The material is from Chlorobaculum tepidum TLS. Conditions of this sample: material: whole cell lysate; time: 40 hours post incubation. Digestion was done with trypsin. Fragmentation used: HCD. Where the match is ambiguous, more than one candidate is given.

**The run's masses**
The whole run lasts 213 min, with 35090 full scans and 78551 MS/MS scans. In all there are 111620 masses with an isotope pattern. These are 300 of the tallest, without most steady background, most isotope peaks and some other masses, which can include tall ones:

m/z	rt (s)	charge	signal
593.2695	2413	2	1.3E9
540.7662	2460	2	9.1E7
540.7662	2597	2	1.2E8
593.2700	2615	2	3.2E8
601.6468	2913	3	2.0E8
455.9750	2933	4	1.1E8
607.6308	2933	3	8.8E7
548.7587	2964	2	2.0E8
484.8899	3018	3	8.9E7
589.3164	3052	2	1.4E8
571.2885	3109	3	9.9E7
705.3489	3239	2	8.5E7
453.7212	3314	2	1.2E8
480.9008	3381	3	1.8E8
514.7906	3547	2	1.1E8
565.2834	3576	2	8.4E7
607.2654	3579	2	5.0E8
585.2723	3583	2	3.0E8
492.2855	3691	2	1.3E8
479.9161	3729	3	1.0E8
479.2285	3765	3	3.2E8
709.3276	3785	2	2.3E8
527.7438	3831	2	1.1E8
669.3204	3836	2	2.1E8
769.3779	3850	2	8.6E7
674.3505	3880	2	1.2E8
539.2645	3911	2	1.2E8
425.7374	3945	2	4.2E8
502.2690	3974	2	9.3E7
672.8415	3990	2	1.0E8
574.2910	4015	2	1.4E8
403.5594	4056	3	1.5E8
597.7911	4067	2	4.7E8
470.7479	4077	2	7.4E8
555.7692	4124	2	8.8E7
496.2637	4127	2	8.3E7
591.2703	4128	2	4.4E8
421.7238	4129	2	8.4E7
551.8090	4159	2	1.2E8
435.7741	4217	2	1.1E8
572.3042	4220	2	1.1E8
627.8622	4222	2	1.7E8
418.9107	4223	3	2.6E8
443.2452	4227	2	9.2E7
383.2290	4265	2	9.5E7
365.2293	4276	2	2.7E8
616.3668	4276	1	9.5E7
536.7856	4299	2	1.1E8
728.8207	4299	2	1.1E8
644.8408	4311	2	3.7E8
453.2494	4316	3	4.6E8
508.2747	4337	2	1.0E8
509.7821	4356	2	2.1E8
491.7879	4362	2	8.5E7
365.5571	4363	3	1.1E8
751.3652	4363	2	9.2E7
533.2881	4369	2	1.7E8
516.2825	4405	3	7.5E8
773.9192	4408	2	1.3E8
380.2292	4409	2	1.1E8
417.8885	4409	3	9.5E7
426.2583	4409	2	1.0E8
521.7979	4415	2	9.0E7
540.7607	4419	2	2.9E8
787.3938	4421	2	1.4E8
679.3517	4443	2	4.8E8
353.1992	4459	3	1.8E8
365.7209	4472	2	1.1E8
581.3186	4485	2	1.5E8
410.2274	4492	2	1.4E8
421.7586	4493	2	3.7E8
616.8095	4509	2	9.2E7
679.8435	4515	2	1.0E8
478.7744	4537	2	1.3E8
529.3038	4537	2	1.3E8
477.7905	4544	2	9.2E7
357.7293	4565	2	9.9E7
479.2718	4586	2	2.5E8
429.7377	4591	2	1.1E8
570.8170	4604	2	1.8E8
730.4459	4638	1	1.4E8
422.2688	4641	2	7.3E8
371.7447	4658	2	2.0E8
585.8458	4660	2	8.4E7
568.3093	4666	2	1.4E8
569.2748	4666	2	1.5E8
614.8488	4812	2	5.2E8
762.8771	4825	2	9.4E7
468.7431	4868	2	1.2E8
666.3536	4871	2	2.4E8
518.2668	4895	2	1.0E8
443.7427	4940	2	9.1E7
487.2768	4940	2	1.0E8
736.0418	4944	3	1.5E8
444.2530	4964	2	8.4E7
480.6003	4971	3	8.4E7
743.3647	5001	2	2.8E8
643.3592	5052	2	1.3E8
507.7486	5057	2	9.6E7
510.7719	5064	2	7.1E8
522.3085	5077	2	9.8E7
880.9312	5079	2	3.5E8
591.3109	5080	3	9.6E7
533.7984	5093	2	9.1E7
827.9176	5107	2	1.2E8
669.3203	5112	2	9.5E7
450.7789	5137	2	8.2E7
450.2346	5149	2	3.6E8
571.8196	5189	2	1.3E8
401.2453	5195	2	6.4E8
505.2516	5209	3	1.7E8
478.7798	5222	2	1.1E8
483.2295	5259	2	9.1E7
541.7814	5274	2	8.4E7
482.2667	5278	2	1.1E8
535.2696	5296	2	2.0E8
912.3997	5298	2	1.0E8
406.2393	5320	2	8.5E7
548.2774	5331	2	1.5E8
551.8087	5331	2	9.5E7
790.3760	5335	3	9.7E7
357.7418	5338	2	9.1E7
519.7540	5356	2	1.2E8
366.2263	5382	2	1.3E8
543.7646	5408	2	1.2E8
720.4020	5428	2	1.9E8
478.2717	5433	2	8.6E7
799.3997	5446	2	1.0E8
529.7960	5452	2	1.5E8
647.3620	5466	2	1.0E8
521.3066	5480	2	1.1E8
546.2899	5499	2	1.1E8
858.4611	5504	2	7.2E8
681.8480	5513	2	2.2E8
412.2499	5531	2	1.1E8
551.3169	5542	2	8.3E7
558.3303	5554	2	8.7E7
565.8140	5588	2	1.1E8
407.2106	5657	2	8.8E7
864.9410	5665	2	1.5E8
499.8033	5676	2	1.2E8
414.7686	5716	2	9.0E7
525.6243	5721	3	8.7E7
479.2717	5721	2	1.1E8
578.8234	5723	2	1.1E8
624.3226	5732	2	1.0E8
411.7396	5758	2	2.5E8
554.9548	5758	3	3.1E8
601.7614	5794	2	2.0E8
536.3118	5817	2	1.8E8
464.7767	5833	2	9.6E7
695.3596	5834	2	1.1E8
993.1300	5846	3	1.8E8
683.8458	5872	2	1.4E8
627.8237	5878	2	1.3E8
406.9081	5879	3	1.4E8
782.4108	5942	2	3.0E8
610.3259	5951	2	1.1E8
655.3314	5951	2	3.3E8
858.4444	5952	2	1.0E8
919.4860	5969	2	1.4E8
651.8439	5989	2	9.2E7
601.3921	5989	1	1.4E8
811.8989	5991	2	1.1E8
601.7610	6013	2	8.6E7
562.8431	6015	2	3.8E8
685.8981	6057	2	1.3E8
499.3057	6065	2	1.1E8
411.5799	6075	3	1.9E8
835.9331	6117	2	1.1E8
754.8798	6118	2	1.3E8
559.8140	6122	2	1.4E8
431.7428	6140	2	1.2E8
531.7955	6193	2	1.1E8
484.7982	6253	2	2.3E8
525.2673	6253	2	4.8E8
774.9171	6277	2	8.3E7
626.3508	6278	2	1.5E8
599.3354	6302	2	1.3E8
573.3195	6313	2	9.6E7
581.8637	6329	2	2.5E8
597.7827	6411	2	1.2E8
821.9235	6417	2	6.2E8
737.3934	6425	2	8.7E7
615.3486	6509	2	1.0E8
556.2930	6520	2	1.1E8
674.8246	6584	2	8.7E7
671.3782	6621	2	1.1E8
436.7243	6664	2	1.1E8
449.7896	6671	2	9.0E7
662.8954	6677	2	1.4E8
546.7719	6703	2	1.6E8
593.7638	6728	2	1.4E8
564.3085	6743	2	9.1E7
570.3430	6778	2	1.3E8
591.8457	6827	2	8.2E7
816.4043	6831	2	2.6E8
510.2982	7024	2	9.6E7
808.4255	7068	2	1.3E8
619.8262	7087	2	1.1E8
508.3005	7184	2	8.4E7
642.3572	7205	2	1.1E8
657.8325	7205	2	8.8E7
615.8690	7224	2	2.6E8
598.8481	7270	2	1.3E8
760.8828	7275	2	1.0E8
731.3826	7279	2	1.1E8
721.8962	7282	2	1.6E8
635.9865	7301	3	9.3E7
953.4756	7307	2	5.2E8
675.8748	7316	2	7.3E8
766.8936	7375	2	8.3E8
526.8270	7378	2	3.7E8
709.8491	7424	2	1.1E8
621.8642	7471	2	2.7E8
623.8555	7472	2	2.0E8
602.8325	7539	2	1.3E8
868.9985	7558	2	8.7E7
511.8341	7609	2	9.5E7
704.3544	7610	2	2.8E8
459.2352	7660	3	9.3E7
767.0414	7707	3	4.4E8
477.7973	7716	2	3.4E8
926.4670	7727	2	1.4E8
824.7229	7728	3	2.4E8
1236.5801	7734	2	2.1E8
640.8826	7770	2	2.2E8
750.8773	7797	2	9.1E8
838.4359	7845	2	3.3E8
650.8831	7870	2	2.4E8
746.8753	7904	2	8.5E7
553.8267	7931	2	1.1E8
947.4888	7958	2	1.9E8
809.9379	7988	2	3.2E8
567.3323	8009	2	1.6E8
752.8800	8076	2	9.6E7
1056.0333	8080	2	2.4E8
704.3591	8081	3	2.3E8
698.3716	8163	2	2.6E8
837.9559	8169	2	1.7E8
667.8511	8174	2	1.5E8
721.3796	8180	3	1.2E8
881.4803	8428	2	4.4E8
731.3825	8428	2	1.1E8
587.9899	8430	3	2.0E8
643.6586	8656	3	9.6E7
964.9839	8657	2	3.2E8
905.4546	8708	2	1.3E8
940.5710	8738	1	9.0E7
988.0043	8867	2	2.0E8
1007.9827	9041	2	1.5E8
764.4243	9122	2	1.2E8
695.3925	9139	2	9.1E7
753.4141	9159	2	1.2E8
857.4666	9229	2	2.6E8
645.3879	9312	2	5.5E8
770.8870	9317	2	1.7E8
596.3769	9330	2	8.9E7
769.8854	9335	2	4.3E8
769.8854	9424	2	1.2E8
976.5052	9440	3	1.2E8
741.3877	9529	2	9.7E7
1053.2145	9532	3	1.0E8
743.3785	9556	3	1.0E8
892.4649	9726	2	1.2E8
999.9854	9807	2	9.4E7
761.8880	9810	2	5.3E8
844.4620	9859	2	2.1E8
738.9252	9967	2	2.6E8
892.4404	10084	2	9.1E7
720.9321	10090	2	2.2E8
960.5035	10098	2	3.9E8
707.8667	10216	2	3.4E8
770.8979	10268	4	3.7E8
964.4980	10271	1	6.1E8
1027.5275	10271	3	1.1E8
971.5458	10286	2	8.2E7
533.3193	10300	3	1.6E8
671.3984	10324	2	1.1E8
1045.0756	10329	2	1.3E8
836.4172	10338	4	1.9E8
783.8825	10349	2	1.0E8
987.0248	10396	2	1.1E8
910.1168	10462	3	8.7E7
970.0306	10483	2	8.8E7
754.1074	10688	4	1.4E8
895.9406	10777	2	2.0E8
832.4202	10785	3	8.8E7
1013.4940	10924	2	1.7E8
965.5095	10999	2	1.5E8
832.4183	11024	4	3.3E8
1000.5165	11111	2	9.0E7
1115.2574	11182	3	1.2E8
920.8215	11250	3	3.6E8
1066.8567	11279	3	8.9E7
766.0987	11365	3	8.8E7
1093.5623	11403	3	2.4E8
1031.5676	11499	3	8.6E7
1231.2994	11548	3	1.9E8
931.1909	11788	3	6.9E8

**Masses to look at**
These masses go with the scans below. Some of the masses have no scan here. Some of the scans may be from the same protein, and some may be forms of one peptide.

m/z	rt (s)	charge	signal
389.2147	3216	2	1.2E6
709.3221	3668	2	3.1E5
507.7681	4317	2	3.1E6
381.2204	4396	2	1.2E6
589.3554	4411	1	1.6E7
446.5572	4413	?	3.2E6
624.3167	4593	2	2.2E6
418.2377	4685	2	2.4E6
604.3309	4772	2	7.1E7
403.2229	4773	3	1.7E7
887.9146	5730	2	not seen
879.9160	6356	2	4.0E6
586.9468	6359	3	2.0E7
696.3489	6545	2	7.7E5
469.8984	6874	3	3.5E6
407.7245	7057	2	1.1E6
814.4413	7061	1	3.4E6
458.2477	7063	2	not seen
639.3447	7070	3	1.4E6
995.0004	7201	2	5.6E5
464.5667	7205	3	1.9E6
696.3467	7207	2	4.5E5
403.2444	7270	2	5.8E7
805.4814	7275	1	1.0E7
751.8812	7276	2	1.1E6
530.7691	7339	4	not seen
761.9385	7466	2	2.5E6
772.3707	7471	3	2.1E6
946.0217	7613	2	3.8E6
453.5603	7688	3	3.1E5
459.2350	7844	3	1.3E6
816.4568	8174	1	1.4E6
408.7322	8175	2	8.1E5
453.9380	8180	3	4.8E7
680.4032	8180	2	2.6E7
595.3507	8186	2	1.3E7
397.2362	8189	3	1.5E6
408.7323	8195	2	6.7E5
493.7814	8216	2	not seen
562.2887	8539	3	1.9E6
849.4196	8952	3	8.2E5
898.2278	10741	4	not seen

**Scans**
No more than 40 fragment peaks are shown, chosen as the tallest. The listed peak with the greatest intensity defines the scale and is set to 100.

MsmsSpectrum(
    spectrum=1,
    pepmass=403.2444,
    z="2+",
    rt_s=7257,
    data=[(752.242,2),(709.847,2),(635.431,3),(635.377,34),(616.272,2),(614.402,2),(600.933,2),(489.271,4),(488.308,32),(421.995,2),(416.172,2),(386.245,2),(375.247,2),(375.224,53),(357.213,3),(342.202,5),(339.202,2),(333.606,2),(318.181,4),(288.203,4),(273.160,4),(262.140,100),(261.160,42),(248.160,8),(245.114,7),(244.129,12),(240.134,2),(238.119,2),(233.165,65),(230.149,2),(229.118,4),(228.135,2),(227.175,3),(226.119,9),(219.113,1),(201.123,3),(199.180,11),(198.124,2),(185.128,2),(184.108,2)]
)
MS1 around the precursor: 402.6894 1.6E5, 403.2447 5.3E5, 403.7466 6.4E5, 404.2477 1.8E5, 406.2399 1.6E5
Candidates, best first:
* GLFLIDK, 99%
Fragment assignments: {"int. LI-CO": 199.180, "int. ID-CO": 201.123, "int. LI": 227.175, "int. ID": 229.118, "int. LF-CO": 233.165, "y2-H2O": 244.129, "y2-NH3": 245.114, "int. LF": 261.160, "y2": 262.140, "b3": 318.181, "int. LID": 342.202, "y3-H2O": 357.213, "y3": 375.224, "y4": 488.308, "int. FLID": 489.271, "y5": 635.377}

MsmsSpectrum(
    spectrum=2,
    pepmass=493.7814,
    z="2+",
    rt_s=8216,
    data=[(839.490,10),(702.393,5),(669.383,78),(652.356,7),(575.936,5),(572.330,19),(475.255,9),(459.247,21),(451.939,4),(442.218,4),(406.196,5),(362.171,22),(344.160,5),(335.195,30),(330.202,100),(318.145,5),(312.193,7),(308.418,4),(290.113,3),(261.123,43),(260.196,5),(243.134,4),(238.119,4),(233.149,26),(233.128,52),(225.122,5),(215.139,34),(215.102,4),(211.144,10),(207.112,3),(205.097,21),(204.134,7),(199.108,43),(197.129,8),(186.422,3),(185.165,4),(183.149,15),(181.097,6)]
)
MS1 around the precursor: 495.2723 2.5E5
Candidates, best first:
* FGLPLFHR, 99%
Fragment assignments: {"b2": 205.097, "y5^2": 335.195, "y3-NH3": 442.218, "y3": 459.247, "y4": 572.330, "y5-NH3": 652.356, "y5": 669.383, "y7": 839.490}

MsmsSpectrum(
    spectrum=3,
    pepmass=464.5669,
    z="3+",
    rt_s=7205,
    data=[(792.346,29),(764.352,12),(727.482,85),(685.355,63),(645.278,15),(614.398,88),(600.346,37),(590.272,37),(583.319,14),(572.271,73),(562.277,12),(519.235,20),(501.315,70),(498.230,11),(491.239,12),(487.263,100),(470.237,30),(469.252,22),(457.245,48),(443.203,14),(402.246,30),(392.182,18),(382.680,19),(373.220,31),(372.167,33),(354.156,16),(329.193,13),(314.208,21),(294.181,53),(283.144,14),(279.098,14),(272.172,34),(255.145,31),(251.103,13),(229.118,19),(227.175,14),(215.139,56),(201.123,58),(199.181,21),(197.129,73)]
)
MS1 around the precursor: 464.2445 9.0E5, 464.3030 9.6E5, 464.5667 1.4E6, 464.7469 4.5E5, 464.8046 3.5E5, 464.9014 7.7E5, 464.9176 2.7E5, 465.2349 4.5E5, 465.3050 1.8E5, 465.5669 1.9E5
Candidates, best first:
* FSHFAW[Oxidation]LNTPR, 90%
Fragment assignments: {"y2-NH3": 255.145, "y2": 272.172, "b3-H2O": 354.156, "b3": 372.167, "y3": 373.220, "int. SHFA": 443.203, "y4-H2O": 469.252, "y4-NH3": 470.237, "y4": 487.263, "a4": 491.239, "b4": 519.235, "a5": 562.277, "y5-NH3": 583.319, "b5": 590.272, "y5": 600.346, "a6": 764.352, "b6": 792.346}

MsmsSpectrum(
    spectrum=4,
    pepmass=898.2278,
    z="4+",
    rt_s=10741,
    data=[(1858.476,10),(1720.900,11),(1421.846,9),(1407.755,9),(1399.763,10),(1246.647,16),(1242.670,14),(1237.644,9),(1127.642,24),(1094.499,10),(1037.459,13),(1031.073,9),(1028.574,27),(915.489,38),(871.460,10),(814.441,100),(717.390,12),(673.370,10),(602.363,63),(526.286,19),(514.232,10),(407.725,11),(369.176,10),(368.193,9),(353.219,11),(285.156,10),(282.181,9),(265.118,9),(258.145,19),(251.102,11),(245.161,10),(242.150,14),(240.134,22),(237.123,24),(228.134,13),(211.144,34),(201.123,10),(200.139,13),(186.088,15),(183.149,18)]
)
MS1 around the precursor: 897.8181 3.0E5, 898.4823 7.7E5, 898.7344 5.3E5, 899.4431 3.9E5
Candidates, best first:
* GGIQGVTYPLISDINKTIAKDYDVLTPDGSVALR, 90%
Fragment assignments: {"int. PL-CO": 183.149, "int. QG": 186.088, "a3": 200.139, "int. VT": 201.123, "int. PL": 211.144, "b3": 228.134, "int. TY-CO": 237.123, "int. GVT-H2O": 240.134, "int. IQ": 242.150, "int. GVT": 258.145, "int. TY": 265.118, "int. QGV": 285.156, "y8^2": 407.725, "int. PLISD": 526.286, "y6": 602.363, "y7": 717.390, "y8": 814.441, "y9": 915.489, "y10": 1028.574, "y11": 1127.642, "y23-NH3^2": 1237.644, "y12": 1242.670, "y26^2": 1407.755}

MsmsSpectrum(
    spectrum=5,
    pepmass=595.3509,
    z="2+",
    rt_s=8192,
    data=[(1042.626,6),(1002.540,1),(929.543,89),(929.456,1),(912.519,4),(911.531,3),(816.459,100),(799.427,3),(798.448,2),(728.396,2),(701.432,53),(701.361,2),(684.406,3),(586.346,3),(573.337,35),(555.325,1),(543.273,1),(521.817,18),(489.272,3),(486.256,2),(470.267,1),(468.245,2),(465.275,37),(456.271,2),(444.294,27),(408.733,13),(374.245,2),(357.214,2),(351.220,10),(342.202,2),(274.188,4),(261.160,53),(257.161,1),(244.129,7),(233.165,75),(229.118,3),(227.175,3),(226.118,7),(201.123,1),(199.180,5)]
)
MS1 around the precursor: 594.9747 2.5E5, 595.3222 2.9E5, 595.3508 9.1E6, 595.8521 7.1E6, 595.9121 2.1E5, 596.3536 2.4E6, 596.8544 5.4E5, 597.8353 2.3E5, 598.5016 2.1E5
Candidates, best first:
* FLIDKEGIVR, 99%
Fragment assignments: {"int. LI-CO": 199.180, "int. ID-CO": 201.123, "int. LI": 227.175, "int. ID": 229.118, "a2": 233.165, "int. DK": 244.129, "y2-NH3": 257.161, "b2": 261.160, "y2": 274.188, "int. LID": 342.202, "y6^2": 351.220, "int. IDK": 357.214, "b3": 374.245, "y7^2": 408.733, "y4": 444.294, "y8-H2O^2": 456.271, "y8^2": 465.275, "int. IDKE": 486.256, "b4": 489.272, "y9^2": 521.817, "y5-H2O": 555.325, "y5": 573.337, "p-H2O^2": 586.346, "y6-NH3": 684.406, "y6": 701.432, "b6-H2O": 728.396, "y7-H2O": 798.448, "y7-NH3": 799.427, "y7": 816.459, "y8-H2O": 911.531, "y8-NH3": 912.519, "y8": 929.543, "y9": 1042.626}

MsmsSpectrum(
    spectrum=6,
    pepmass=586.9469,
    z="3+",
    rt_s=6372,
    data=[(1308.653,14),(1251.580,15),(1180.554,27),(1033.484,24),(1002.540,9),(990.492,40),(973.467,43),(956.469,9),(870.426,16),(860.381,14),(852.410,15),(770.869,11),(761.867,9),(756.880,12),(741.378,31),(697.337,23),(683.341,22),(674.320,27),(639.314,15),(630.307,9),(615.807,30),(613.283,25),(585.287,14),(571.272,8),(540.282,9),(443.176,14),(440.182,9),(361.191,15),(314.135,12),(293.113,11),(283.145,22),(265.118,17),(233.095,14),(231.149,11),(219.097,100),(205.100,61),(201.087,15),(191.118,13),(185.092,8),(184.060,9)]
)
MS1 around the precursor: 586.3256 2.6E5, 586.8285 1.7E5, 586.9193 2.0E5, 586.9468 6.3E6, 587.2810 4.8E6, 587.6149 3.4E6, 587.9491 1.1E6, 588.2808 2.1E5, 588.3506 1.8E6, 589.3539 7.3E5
Candidates, best first:
* TMKPTDEGLKEYFAE, 99%
Fragment assignments: {"y2-H2O": 201.087, "a2": 205.100, "y2": 219.097, "b2": 233.095, "int. EY-CO": 265.118, "int. EY": 293.113, "int. PTD": 314.135, "b3": 361.191, "int. EYF": 440.182, "int. PTDE": 443.176, "int. PTDEGL": 613.283, "b11^2": 615.807, "b6": 674.320, "b12^2": 697.337, "b13-H2O^2": 761.867, "b13^2": 770.869, "b8": 860.381, "y8": 956.469, "b9": 973.467}

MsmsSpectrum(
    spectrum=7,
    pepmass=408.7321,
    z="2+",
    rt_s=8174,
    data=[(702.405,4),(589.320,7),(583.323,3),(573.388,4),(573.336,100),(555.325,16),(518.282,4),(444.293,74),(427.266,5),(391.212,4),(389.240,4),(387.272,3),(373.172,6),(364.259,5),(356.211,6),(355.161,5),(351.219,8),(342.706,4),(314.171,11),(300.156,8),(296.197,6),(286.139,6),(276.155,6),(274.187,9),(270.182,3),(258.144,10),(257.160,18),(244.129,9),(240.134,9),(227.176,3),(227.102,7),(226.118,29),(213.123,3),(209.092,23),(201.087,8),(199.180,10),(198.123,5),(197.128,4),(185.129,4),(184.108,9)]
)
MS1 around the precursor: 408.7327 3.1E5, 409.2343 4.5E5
Compared with scan 5, this peptide measures about 373.24 Da lighter. The peaks in common include scan 5's y2, y4, y5 and y6^2.
Candidates, best first:
* DKEGIVR, 99%
Fragment assignments: {"b2-H2O": 226.118, "b2-NH3": 227.102, "int. KE-H2O": 240.134, "b2": 244.129, "y2-NH3": 257.160, "int. KE": 258.144, "int. GIV": 270.182, "y2": 274.187, "int. EGI": 300.156, "y6-NH3^2": 342.706, "y6^2": 351.219, "b3-H2O": 355.161, "b3": 373.172, "y3": 387.272, "y4-NH3": 427.266, "y4": 444.293, "y5-H2O": 555.325, "y5": 573.336}

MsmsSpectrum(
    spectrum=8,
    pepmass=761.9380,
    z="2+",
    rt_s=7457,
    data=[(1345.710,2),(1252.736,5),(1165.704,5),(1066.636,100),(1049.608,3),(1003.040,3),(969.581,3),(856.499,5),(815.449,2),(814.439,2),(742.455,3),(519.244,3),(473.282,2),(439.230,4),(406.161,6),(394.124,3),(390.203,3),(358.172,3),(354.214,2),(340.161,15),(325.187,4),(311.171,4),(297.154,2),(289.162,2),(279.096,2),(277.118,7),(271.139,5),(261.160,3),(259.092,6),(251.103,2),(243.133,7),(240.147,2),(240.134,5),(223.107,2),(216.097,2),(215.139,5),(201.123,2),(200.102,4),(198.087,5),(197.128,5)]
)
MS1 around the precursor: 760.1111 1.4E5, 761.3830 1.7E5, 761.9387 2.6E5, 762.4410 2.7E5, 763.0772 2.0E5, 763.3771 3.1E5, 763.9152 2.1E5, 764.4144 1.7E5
Candidates, best first:
* AAQSVPLNGLVLAGGR, 99%
Fragment assignments: {"int. VP": 197.128, "int. QS-H2O": 198.087, "int. AQ": 200.102, "int. QS": 216.097, "b3": 271.139, "y3": 289.162, "int. PLN": 325.187, "b4-H2O": 340.161, "b4": 358.172, "b5-H2O": 439.230, "y5": 473.282, "y8": 742.455, "y9": 856.499, "y10": 969.581, "y11-NH3": 1049.608, "y11": 1066.636, "y12": 1165.704, "y13": 1252.736}

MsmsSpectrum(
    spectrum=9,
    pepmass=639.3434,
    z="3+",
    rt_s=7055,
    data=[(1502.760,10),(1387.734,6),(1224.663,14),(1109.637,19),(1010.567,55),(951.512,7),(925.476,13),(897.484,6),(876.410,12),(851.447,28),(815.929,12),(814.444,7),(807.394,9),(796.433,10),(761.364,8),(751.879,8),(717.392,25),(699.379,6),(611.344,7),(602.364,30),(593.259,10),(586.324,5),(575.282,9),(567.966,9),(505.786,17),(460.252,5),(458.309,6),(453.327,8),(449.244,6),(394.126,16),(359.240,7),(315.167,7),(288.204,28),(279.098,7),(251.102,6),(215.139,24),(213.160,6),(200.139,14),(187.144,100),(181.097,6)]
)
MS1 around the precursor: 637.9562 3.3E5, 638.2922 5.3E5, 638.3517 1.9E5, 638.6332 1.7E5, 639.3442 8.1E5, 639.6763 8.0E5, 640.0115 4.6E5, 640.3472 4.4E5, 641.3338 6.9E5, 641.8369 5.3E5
Relative to scan 4, this peptide measures about 1673.87 Da lighter. Recurring here: scan 4's y6, y7 and y8.
Candidates, best first:
* TIAKDYDVLT[Dehydrated]PDGSVALR, 85%
* anything else, 15%
Fragment assignments: {"int. T[Dehydrated]P": 181.097, "a2": 187.144, "int. AK": 200.139, "int. VL": 213.160, "b2": 215.139, "int. DY-CO": 251.102, "int. DY": 279.098, "y2": 288.204, "int. AKD": 315.167, "y3": 359.240, "int. DYD": 394.126, "y9^2": 449.244, "y4": 458.309, "y10^2": 505.786, "y16^3": 567.966, "y6": 602.364, "y7-H2O": 699.379, "y7": 717.392, "y14^2": 751.879, "y8-H2O": 796.433, "b7": 807.394, "y8": 814.444, "y15^2": 815.929, "y16^2": 851.447, "y9": 897.484, "y10": 1010.567, "y11": 1109.637, "y12": 1224.663, "y13": 1387.734, "y14": 1502.760}

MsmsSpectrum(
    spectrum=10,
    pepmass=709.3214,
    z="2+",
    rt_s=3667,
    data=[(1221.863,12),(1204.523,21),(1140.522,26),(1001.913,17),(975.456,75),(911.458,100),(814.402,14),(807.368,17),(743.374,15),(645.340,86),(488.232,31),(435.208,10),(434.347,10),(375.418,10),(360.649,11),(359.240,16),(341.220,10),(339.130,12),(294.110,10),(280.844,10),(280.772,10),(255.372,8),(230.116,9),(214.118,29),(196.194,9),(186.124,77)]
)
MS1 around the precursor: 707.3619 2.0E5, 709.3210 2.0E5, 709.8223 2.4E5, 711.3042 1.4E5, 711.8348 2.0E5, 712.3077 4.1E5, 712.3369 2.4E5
Candidates, best first:
* NVNDPAAM[Oxidation]DDALR, 90%
Fragment assignments: {"a2": 186.124, "b2": 214.118, "y3": 359.240, "y9^2": 488.232, "y7": 807.368, "y8-CH4SO": 814.402, "y9-CH4SO": 911.458, "y9": 975.456, "y11-CH4SO": 1140.522, "y11": 1204.523}

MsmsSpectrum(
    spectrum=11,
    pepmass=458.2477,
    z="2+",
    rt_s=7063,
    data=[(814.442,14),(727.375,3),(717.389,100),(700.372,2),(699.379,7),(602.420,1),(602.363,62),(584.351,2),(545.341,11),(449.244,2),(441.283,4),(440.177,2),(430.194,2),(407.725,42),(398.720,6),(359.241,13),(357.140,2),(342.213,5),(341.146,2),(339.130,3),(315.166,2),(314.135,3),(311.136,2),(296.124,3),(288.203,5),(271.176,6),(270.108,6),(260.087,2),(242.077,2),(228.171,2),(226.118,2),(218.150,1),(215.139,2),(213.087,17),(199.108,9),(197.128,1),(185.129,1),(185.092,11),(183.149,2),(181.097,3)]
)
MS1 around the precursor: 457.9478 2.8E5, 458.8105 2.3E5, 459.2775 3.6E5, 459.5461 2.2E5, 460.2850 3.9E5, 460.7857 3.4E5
Relative to scan 4, this peptide measures about 2674.40 Da lighter. Shared peaks include that scan's y6, y7, y8 and y8^2.
Candidates, best first:
* TPDGSVALR, 99%
Fragment assignments: {"b2-H2O": 181.097, "int. PD-CO": 185.092, "int. AL": 185.129, "b2": 199.108, "int. PD": 213.087, "int. DGS-H2O": 242.077, "int. DGS": 260.087, "int. PDG": 270.108, "y2-NH3": 271.176, "y2": 288.203, "b3-H2O": 296.124, "b3": 314.135, "int. GSVA": 315.166, "y3-NH3": 342.213, "int. PDGS": 357.140, "y3": 359.241, "y8-H2O^2": 398.720, "y8^2": 407.725, "b5-H2O": 440.177, "y4-NH3": 441.283, "p-H2O^2": 449.244, "y5": 545.341, "y6-H2O": 584.351, "y6": 602.363, "y7-H2O": 699.379, "y7": 717.389, "y8": 814.442}

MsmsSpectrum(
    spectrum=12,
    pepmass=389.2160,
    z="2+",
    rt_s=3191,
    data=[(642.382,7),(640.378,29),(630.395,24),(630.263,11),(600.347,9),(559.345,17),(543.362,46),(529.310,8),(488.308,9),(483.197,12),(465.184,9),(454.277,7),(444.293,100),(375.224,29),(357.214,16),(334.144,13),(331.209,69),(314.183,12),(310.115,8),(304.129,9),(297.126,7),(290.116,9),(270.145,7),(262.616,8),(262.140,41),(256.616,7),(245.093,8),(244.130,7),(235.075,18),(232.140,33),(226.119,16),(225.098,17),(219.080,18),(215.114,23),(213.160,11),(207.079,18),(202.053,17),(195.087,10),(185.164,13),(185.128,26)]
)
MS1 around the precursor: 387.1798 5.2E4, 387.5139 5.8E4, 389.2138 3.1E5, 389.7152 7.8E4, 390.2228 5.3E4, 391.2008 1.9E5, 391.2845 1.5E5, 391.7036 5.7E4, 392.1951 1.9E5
Candidates, best first:
* M[Oxidation]SVLVGR, 99%
Fragment assignments: {"int. VL-CO": 185.164, "a2": 207.079, "int. VL": 213.160, "y2-NH3": 215.114, "y2": 232.140, "b2": 235.075, "b3-CH4SO": 270.145, "y3-NH3": 314.183, "y3": 331.209, "b3": 334.144, "y4": 444.293, "y5": 543.362, "y6": 630.395}

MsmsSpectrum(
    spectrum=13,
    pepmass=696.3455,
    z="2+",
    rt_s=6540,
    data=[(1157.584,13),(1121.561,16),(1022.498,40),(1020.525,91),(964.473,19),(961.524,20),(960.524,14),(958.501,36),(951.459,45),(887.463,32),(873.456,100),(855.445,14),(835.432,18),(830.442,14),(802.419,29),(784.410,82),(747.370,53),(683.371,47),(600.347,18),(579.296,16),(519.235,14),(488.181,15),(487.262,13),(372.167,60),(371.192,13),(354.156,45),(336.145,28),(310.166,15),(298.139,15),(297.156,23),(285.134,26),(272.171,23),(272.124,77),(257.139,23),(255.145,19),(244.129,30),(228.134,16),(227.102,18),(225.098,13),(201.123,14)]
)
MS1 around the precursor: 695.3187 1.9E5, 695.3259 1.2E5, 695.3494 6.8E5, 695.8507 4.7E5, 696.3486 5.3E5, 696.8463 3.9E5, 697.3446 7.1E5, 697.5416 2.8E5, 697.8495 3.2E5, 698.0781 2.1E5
Same neutral mass as scan 3, in a different charge state, but 11 min earlier. Recurring here: that scan's b3, b4, y2, y4 and y5.
Candidates, best first:
* FSHFAW[Oxidation]LNTPR, 90%
Fragment assignments: {"int. SH": 225.098, "int. LN": 228.134, "y2-NH3": 255.145, "int. HF-CO": 257.139, "y2": 272.171, "int. HF": 285.134, "b3-H2O": 354.156, "b3": 372.167, "y4": 487.262, "b4": 519.235, "y9^2": 579.296, "y5": 600.347, "y6-H2O": 784.410, "y6": 802.419, "y7-H2O": 855.445, "y7": 873.456, "y8": 1020.525, "y9": 1157.584}

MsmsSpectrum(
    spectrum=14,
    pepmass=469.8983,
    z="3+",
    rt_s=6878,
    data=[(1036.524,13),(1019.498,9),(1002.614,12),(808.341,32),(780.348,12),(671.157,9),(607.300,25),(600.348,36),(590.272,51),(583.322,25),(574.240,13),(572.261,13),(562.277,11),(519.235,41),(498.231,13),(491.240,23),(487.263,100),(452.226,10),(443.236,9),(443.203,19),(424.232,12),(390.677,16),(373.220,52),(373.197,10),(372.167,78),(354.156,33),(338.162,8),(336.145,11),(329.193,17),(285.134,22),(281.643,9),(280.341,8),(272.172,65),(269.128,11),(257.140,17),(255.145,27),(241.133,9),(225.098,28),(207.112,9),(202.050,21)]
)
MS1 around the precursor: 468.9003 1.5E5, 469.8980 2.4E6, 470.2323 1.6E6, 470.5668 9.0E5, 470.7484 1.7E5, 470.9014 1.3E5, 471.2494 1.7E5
Compared with scan 3, this peptide measures about 15.99 Da heavier. Shared peaks include that scan's b3, b4, b5, y2, y3, y4 and y5. Moved by the same mass: that scan's b6 to 808.341.
Candidates, best first:
* FSHFAW[Dioxidation]LNTPR, 90%
Fragment assignments: {"a2": 207.112, "int. SH": 225.098, "y2-NH3": 255.145, "int. HF-CO": 257.140, "y2": 272.172, "int. HF": 285.134, "b3-H2O": 354.156, "b3": 372.167, "y3": 373.220, "int. SHFA": 443.203, "y4": 487.263, "a4": 491.240, "b4": 519.235, "a5": 562.277, "b5-H2O": 572.261, "int. HFAW[Dioxidation]": 574.240, "y5-NH3": 583.322, "b5": 590.272, "y5": 600.348, "a6": 780.348, "b6": 808.341, "y8-NH3": 1019.498, "y8": 1036.524}

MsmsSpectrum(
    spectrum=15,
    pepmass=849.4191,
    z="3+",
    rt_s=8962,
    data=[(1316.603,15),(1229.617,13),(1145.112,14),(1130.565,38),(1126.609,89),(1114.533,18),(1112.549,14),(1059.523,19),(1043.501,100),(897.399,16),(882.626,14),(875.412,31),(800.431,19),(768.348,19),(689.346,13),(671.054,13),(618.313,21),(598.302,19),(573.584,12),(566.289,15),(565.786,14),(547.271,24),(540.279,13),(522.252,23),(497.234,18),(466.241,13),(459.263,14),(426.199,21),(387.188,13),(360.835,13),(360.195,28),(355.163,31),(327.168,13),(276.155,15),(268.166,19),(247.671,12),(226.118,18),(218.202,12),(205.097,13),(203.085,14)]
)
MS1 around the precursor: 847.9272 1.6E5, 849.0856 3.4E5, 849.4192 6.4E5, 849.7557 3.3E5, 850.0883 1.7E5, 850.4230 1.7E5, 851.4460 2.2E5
Candidates, best first: no confident match
Several fragments fit a peptide of similar m/z: FGVSAAPAVMAGAVMAAPAGEAAAAEEK (3+), giving b2 205.097, y2 276.155, y5 547.271, y6 618.313, y7 689.346, b9 800.431, y9 875.412, y11 1043.501, b12 1059.523, y12 1114.533, b13 1130.565

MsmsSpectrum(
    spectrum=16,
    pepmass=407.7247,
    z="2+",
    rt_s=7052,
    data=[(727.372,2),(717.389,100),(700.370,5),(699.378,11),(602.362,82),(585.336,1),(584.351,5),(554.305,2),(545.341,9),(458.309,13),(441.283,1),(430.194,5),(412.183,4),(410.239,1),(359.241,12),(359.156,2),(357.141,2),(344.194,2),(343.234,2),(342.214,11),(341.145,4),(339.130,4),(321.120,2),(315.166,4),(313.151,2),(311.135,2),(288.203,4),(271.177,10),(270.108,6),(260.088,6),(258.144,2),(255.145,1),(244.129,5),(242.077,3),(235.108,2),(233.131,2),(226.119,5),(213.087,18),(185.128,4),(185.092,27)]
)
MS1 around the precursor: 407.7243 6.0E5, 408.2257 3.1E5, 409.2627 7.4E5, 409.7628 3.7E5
Compared with scan 11, the neutral mass is about 101.05 Da lighter. The peaks in common include scan 11's y2, y3, y5, y6 and y7. Shifted by that mass: that scan's b3 to 213.087 (b2 here).
Candidates, best first:
* PDGSVALR, 99%
Fragment assignments: {"a2": 185.092, "int. AL": 185.128, "b2": 213.087, "int. GSV-H2O": 226.119, "int. DGS-H2O": 242.077, "int. GSV": 244.129, "int. SVA": 258.144, "int. DGS": 260.088, "b3": 270.108, "y2-NH3": 271.177, "y2": 288.203, "int. GSVA": 315.166, "b4-H2O": 339.130, "y3-NH3": 342.214, "b4": 357.141, "int. DGSV": 359.156, "y3": 359.241, "y4-NH3": 441.283, "y4": 458.309, "y5": 545.341, "y6-H2O": 584.351, "y6-NH3": 585.336, "y6": 602.362, "y7-H2O": 699.378, "y7-NH3": 700.370, "y7": 717.389}

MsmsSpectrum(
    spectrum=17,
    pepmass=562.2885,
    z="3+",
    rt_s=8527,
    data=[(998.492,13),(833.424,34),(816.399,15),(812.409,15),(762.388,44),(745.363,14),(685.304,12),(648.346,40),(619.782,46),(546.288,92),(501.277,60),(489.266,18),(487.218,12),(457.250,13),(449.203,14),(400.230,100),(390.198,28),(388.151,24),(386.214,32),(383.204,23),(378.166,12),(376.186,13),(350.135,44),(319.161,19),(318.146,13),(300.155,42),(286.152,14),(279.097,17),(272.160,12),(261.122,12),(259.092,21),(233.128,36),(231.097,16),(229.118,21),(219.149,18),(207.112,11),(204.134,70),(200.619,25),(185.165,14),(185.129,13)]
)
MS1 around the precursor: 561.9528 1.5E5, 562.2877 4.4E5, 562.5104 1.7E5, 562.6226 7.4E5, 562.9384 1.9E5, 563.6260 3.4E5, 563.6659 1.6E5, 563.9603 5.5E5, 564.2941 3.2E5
Candidates, best first: none found

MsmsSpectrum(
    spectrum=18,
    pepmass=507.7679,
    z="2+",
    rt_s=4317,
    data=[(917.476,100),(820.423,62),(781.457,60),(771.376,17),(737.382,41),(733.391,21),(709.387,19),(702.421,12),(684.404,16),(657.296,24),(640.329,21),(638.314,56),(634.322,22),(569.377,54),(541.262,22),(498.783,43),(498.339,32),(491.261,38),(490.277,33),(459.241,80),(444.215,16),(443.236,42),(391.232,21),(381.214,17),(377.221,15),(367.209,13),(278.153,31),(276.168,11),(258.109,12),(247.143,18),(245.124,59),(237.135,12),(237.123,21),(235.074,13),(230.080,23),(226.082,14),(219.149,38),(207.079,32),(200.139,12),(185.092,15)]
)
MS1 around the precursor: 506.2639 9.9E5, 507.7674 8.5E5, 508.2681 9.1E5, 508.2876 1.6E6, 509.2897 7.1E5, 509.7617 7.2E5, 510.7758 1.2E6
Candidates, best first: no confident match

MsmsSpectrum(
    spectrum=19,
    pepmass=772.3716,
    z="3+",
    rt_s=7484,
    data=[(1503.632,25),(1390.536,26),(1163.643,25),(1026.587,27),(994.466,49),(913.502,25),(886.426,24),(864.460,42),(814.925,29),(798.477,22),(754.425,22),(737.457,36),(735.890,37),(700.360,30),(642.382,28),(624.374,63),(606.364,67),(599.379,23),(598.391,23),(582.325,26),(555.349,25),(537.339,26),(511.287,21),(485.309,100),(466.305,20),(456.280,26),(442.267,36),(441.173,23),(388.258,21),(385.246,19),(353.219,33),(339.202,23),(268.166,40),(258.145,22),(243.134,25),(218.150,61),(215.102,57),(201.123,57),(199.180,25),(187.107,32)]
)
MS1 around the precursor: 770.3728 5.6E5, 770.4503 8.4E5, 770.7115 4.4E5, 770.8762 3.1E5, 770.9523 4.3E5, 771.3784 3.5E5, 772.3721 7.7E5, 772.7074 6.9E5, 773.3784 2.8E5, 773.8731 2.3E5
Candidates, best first: no peptide assigned

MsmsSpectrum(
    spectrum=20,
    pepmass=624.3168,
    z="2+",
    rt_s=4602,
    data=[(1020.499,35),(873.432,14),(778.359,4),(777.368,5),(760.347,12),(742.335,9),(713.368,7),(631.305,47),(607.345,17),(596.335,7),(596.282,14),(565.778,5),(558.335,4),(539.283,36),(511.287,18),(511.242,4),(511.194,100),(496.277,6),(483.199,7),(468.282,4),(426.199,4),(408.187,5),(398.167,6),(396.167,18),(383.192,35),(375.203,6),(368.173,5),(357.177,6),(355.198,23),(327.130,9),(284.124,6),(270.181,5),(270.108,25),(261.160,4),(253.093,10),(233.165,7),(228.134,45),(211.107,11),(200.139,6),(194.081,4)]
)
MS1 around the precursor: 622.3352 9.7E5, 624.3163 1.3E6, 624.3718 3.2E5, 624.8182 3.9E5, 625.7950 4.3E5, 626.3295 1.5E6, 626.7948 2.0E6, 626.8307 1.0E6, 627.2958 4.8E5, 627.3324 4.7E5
Candidates, best first:
* VQFIEPNDASK, 90%
Fragment assignments: {"a2": 200.139, "b2-NH3": 211.107, "b2": 228.134, "int. PND": 327.130, "b3": 375.203, "int. PNDA": 398.167, "y10-H2O^2": 565.778, "y6": 631.305, "y7-H2O": 742.335, "y7": 760.347, "y8": 873.432, "y9": 1020.499}

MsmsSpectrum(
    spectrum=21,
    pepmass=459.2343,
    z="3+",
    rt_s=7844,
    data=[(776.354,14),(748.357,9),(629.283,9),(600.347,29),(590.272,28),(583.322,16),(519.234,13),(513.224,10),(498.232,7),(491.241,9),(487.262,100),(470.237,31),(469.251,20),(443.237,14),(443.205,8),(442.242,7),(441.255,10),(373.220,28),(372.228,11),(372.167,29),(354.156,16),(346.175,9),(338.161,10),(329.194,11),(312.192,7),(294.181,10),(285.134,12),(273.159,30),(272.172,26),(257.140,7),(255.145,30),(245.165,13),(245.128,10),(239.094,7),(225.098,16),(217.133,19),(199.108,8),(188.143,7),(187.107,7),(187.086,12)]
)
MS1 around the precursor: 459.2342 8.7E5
Against scan 13, the neutral mass is about 16.00 Da lighter. Shared peaks include that scan's b3, b4, y2, y4 and y5.
Candidates, best first:
* FSHFAWLNTPR, 99%
Fragment assignments: {"int. TP": 199.108, "int. SH": 225.098, "y2-NH3": 255.145, "int. HF-CO": 257.140, "y2": 272.172, "int. HF": 285.134, "b3-H2O": 354.156, "b3": 372.167, "y3": 373.220, "int. SHFA": 443.205, "y4-H2O": 469.251, "y4-NH3": 470.237, "y4": 487.262, "a4": 491.241, "b4": 519.234, "y5-NH3": 583.322, "b5": 590.272, "y5": 600.347, "a6": 748.357, "b6": 776.354}

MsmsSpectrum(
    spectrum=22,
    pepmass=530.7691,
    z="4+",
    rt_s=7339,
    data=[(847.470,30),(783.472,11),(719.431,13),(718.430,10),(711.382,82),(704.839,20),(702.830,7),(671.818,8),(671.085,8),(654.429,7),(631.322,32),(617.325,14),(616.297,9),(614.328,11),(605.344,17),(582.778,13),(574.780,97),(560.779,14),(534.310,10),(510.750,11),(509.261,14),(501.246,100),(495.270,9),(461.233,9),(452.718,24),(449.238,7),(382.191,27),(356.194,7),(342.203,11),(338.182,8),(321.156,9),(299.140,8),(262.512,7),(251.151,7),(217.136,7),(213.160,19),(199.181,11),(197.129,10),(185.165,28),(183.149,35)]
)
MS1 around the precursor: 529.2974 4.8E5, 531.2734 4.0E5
Candidates, best first: no reliable match

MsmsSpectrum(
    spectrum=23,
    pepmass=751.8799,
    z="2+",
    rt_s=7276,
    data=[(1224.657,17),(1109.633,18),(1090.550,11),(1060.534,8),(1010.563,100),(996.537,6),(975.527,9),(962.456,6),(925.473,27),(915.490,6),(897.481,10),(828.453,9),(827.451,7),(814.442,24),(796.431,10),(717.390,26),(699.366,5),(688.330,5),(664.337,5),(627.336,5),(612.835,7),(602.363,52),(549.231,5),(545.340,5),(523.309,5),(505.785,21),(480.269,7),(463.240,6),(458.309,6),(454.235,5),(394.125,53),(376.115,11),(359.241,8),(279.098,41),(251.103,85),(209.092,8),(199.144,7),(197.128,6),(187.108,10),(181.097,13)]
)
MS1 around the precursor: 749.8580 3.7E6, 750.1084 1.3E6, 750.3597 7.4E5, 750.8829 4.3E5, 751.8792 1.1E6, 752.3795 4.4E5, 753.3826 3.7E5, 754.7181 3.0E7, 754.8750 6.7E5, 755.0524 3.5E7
Relative to scan 9, the neutral mass is about 413.26 Da lighter. Recurring here: that scan's y6, y7, y8, y9, y10, y10^2, y11 and y12. Shifted by that mass: scan 9's b7 to 394.125 (b3 here).
Candidates, best first:
* DYDVLT[Dehydrated]PDGSVALR, 80%
* anything else, 20%
Fragment assignments: {"int. T[Dehydrated]P": 181.097, "int. SV": 187.108, "int. LT[Dehydrated]": 197.128, "a2": 251.103, "b2": 279.098, "y3": 359.241, "b3-H2O": 376.115, "b3": 394.125, "y4": 458.309, "y10^2": 505.785, "y5": 545.340, "y6": 602.363, "y12^2": 612.835, "y7": 717.390, "y8-H2O": 796.431, "y8": 814.442, "y9": 897.481, "y10": 1010.563, "y11": 1109.633, "y12": 1224.657}

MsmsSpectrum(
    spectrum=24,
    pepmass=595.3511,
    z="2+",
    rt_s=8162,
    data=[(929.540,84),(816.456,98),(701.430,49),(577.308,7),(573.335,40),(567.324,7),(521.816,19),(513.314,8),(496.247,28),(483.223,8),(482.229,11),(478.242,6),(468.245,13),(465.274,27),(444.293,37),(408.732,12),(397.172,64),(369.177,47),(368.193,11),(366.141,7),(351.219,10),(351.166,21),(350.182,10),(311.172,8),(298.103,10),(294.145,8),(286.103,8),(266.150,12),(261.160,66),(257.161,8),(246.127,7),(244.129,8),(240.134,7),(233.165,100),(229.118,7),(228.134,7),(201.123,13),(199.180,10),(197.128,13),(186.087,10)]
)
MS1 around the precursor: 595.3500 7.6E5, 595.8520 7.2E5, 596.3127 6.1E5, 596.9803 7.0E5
The same precursor as scan 5. The peaks in common include that scan's y5, y6, y6^2, y7, y7^2, y8, y8^2 and y9^2.
Candidates, best first:
* FLIDKEGIVR, 99%
Fragment assignments: {"int. ID-CO": 201.123, "int. ID": 229.118, "a2": 233.165, "int. DK": 244.129, "y2-NH3": 257.161, "b2": 261.160, "y6^2": 351.219, "y7^2": 408.732, "y4": 444.293, "y8^2": 465.274, "y9^2": 521.816, "y5": 573.335, "y6": 701.430, "y7": 816.456, "y8": 929.540}

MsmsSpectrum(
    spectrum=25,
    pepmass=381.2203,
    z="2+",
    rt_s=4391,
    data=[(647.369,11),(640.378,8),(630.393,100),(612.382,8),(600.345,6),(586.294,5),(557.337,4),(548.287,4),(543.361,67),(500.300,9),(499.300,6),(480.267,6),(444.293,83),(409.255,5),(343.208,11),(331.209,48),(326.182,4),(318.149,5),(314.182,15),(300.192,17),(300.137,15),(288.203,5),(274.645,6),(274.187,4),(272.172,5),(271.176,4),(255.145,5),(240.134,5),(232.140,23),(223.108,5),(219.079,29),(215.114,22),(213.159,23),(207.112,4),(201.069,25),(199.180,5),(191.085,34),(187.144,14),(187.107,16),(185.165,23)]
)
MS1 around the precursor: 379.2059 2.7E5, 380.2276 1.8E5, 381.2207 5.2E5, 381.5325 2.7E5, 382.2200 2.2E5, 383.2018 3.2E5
Compared with scan 12, this peptide measures about 15.99 Da lighter. The peaks in common include scan 12's y2, y3, y4, y5 and y6. Shifted by that mass: scan 12's b2 to 219.079, b3 to 318.149.
Candidates, best first:
* MSVLVGR, 99%
Fragment assignments: {"int. VL-CO": 185.165, "int. SV": 187.107, "a2": 191.085, "b2-H2O": 201.069, "int. VL": 213.159, "y2-NH3": 215.114, "b2": 219.079, "y2": 232.140, "b3-H2O": 300.137, "int. SVL": 300.192, "y3-NH3": 314.182, "b3": 318.149, "y3": 331.209, "y4": 444.293, "y5": 543.361, "y6-H2O": 612.382, "y6": 630.393}

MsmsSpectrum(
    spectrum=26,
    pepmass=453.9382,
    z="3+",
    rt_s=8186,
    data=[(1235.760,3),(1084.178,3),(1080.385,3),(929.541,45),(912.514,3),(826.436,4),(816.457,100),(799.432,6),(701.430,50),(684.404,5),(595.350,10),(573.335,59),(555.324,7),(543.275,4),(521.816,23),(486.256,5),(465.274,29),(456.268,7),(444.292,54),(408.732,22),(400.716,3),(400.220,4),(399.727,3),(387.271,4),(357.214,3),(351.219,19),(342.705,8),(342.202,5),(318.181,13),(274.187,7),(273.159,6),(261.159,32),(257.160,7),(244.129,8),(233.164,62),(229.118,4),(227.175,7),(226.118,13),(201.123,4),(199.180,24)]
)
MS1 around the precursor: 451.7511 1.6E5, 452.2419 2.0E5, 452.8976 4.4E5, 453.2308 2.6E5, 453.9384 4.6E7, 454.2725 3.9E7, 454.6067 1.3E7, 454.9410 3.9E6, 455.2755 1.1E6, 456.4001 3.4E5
Relative to scan 24, this peptide measures about 170.11 Da heavier. Recurring here: scan 24's y5, y6, y6^2, y7, y7^2, y8, y8^2 and y9^2.
Candidates, best first:
* GLFLIDKEGIVR, 99%
Fragment assignments: {"int. LI-CO": 199.180, "int. ID-CO": 201.123, "int. LI": 227.175, "int. ID": 229.118, "int. LF-CO": 233.164, "int. DK": 244.129, "y2-NH3": 257.160, "int. LF": 261.159, "y2": 274.187, "b3": 318.181, "int. LID": 342.202, "y6-NH3^2": 342.705, "y6^2": 351.219, "int. IDK": 357.214, "y3": 387.271, "y7-H2O^2": 399.727, "y7-NH3^2": 400.220, "y7^2": 408.732, "y4": 444.292, "y8-H2O^2": 456.268, "y8^2": 465.274, "int. IDKE": 486.256, "y9^2": 521.816, "y5-H2O": 555.324, "y5": 573.335, "y10^2": 595.350, "y6-NH3": 684.404, "y6": 701.430, "y7-NH3": 799.432, "y7": 816.457, "y8-NH3": 912.514, "y8": 929.541}

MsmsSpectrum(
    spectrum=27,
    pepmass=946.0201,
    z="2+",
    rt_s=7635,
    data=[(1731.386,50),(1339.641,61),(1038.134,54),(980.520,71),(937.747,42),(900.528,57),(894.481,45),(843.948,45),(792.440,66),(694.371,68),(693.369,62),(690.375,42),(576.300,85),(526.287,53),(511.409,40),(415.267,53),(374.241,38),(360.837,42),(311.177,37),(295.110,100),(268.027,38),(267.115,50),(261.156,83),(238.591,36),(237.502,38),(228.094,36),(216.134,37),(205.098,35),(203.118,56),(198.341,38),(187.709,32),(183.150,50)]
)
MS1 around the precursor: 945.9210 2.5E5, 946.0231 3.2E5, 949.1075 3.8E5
Candidates, best first:
* SKGGIQGVTYPLISDINK via the M+1 peak, 45%
* anything else, 55%
Fragment assignments: {"b2": 216.134, "y2": 261.156, "y3": 374.241, "y5": 576.300}

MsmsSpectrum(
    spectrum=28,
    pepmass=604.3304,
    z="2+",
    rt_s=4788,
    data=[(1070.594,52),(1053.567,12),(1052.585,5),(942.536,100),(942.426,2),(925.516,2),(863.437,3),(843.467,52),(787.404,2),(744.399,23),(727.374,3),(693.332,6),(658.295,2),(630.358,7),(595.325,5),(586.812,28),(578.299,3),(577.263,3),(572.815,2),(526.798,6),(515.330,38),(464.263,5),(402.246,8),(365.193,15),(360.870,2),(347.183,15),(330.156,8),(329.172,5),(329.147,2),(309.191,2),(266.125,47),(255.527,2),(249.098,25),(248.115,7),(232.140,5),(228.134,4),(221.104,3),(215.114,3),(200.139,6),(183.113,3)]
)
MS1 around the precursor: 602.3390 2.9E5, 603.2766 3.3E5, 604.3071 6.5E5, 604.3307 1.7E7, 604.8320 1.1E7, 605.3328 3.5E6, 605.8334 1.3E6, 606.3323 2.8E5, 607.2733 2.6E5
Candidates, best first:
* HQVVNDLGIGR, 99%
Fragment assignments: {"int. QV-CO": 200.139, "y2-NH3": 215.114, "int. QV": 228.134, "y2": 232.140, "b2-H2O": 248.115, "b2-NH3": 249.098, "b2": 266.125, "int. VND": 329.147, "b3-H2O": 347.183, "b3": 365.193, "y4": 402.246, "b4": 464.263, "y5": 515.330, "y10-H2O^2": 526.798, "b5": 578.299, "p-H2O^2": 595.325, "y6": 630.358, "b6": 693.332, "y7-NH3": 727.374, "y7": 744.399, "y8": 843.467, "b8": 863.437, "y9-NH3": 925.516, "y9": 942.536, "y10-H2O": 1052.585, "y10-NH3": 1053.567, "y10": 1070.594}

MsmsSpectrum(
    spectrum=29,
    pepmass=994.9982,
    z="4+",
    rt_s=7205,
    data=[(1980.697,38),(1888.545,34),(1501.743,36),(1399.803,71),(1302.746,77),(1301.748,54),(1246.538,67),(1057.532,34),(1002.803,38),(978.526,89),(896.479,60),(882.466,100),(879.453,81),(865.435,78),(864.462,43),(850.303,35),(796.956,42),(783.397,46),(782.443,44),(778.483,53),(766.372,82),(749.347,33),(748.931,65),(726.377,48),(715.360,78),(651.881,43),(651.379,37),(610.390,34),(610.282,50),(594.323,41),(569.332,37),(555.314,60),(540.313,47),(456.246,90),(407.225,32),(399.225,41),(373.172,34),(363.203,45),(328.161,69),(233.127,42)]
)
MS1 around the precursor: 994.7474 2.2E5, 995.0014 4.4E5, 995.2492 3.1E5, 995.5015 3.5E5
Candidates, best first: not identified

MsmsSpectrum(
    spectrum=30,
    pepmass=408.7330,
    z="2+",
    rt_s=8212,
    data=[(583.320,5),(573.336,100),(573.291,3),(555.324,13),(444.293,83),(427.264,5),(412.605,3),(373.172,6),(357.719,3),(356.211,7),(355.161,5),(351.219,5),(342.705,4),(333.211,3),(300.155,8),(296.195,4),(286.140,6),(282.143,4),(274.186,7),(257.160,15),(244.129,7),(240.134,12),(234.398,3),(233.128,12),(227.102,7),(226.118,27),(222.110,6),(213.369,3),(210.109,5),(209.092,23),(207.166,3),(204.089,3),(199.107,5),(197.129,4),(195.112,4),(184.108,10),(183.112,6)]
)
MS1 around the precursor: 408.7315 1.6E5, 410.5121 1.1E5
Same precursor as scan 7. Recurring here: that scan's b2, b3, y2, y4, y5 and y6^2.
Candidates, best first:
* DKEGIVR, 95%
Fragment assignments: {"b2-H2O": 226.118, "b2-NH3": 227.102, "b2": 244.129, "y2-NH3": 257.160, "y2": 274.186, "int. EGI-H2O": 282.143, "int. EGI": 300.155, "y6-NH3^2": 342.705, "y6^2": 351.219, "b3-H2O": 355.161, "b3": 373.172, "y4-NH3": 427.264, "y4": 444.293, "y5-H2O": 555.324, "y5": 573.336}

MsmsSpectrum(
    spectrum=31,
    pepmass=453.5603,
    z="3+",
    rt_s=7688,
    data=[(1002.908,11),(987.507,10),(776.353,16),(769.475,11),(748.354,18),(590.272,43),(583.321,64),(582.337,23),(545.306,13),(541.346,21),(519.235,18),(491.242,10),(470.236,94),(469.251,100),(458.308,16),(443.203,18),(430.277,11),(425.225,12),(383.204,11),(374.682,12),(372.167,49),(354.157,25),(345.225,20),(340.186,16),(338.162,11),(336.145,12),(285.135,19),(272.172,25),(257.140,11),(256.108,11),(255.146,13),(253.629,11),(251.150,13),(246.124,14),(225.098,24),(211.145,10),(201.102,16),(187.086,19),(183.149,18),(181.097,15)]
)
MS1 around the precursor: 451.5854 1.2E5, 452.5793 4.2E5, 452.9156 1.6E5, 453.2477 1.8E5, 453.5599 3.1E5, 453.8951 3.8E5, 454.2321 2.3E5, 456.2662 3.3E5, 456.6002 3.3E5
Compared with scan 21, this peptide measures about 17.02 Da lighter. Shared peaks include scan 21's b3, b4, b5, b6 and y2. Moved by the same mass: that scan's y4 to 470.236, y5 to 583.321.
Candidates, best first:
* FSHFAWLN[Ammonia-loss]TPR, 75%
* anything else, 25%
Fragment assignments: {"int. SH": 225.098, "y2-NH3": 255.146, "int. HF-CO": 257.140, "y2": 272.172, "int. HF": 285.135, "b3-H2O": 354.157, "b3": 372.167, "int. SHFA": 443.203, "y4": 470.236, "a4": 491.242, "b4": 519.235, "y5": 583.321, "b5": 590.272, "a6": 748.354, "b6": 776.353, "y8": 987.507}

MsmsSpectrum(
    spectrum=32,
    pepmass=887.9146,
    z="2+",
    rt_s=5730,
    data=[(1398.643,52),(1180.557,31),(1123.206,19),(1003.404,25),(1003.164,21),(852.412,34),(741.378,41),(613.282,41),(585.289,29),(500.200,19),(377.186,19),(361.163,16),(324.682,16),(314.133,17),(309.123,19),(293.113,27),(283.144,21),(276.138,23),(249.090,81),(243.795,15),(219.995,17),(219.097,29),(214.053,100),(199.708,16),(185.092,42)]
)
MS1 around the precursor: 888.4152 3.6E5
Against scan 6, this peptide measures about 16.00 Da heavier. Recurring here: that scan's y2. Moved by the same mass: that scan's b2 to 249.090, b3 to 377.186.
Candidates, best first:
* TM[Oxidation]KPTDEGLKEYFAE, 60%
* anything else, 40%
Fragment assignments: {"b2-CH4SO": 185.092, "y2": 219.097, "b2": 249.090, "int. PTD": 314.133, "b3": 377.186, "int. PTDEG": 500.200, "int. PTDEGL": 613.282, "y12": 1398.643}

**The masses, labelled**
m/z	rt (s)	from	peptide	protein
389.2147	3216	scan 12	M[Oxidation]SVLVGR	Thioredoxin peroxidase (Q8KCD0)
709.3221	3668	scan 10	NVNDPAAM[Oxidation]DDALR	mobBA
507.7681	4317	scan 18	unknown	-
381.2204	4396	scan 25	MSVLVGR	Thioredoxin peroxidase (Q8KCD0)
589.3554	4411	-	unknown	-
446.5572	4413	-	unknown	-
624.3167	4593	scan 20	VQFIEPNDASK	mobBA
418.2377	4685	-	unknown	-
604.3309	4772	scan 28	HQVVNDLGIGR	Thioredoxin peroxidase (Q8KCD0)
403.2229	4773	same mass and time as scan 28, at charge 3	HQVVNDLGIGR	Thioredoxin peroxidase (Q8KCD0)
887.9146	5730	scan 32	TM[Oxidation]KPTDEGLKEYFAE (uncertain)	Thioredoxin peroxidase (Q8KCD0), if the peptide is right
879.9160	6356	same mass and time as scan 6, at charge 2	TMKPTDEGLKEYFAE	Thioredoxin peroxidase (Q8KCD0)
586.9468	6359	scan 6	TMKPTDEGLKEYFAE	Thioredoxin peroxidase (Q8KCD0)
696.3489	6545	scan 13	FSHFAW[Oxidation]LNTPR	Thioredoxin peroxidase (Q8KCD0)
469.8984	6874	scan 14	FSHFAW[Dioxidation]LNTPR	Thioredoxin peroxidase (Q8KCD0)
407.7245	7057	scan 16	PDGSVALR	Thioredoxin peroxidase (Q8KCD0)
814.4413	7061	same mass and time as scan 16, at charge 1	PDGSVALR	Thioredoxin peroxidase (Q8KCD0)
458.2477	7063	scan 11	TPDGSVALR	Thioredoxin peroxidase (Q8KCD0)
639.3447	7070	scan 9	TIAKDYDVLT[Dehydrated]PDGSVALR	Thioredoxin peroxidase (Q8KCD0)
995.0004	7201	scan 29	unknown	-
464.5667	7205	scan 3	FSHFAW[Oxidation]LNTPR	Thioredoxin peroxidase (Q8KCD0)
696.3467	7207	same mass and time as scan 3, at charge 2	FSHFAW[Oxidation]LNTPR	Thioredoxin peroxidase (Q8KCD0)
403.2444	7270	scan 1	GLFLIDK	Thioredoxin peroxidase (Q8KCD0)
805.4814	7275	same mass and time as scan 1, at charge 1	GLFLIDK	Thioredoxin peroxidase (Q8KCD0)
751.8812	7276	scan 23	DYDVLT[Dehydrated]PDGSVALR (uncertain)	Thioredoxin peroxidase (Q8KCD0), if the peptide is right
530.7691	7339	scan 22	unknown	-
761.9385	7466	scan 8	AAQSVPLNGLVLAGGR	mobBA
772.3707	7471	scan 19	unknown	-
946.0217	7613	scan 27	SKGGIQGVTYPLISDINK via the M+1 peak (only a guess)	Thioredoxin peroxidase (Q8KCD0), if the peptide is right
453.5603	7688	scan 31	FSHFAWLN[Ammonia-loss]TPR (uncertain)	Thioredoxin peroxidase (Q8KCD0), if the peptide is right
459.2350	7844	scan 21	FSHFAWLNTPR	Thioredoxin peroxidase (Q8KCD0)
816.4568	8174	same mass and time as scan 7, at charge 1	DKEGIVR	Thioredoxin peroxidase (Q8KCD0)
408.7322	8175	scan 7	DKEGIVR	Thioredoxin peroxidase (Q8KCD0)
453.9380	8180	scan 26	GLFLIDKEGIVR	Thioredoxin peroxidase (Q8KCD0)
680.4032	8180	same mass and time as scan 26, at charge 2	GLFLIDKEGIVR	Thioredoxin peroxidase (Q8KCD0)
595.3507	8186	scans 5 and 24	FLIDKEGIVR	Thioredoxin peroxidase (Q8KCD0)
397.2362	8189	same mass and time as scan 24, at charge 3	FLIDKEGIVR	Thioredoxin peroxidase (Q8KCD0)
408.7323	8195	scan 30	DKEGIVR	Thioredoxin peroxidase (Q8KCD0)
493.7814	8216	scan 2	FGLPLFHR	mobBA
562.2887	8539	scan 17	unknown	-
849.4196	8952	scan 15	unknown	-
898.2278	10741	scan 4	GGIQGVTYPLISDINKTIAKDYDVLTPDGSVALR	Thioredoxin peroxidase (Q8KCD0)

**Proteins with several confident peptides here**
- Scans 1, 3, 4, 5, 6, 7, 9, 11, 12, 13, 14, 16, 21, 24, 25, 26, 28 and 30: 12 peptides of Thioredoxin peroxidase (CT1492, Q8KCD0). These scans cover residues 1-7, 80-90, 93-149 and 181-195 of its 195 residues. Scans 23, 27, 31 and 32 may belong here too.
- Scans 2, 8, 10 and 20: 4 peptides of Probable molybdenum cofactor guanylyltransferase (mobBA, Q8KCT0). These scans cover residues 151-158, 175-190, 341-351 and 354-366 of its 373 residues.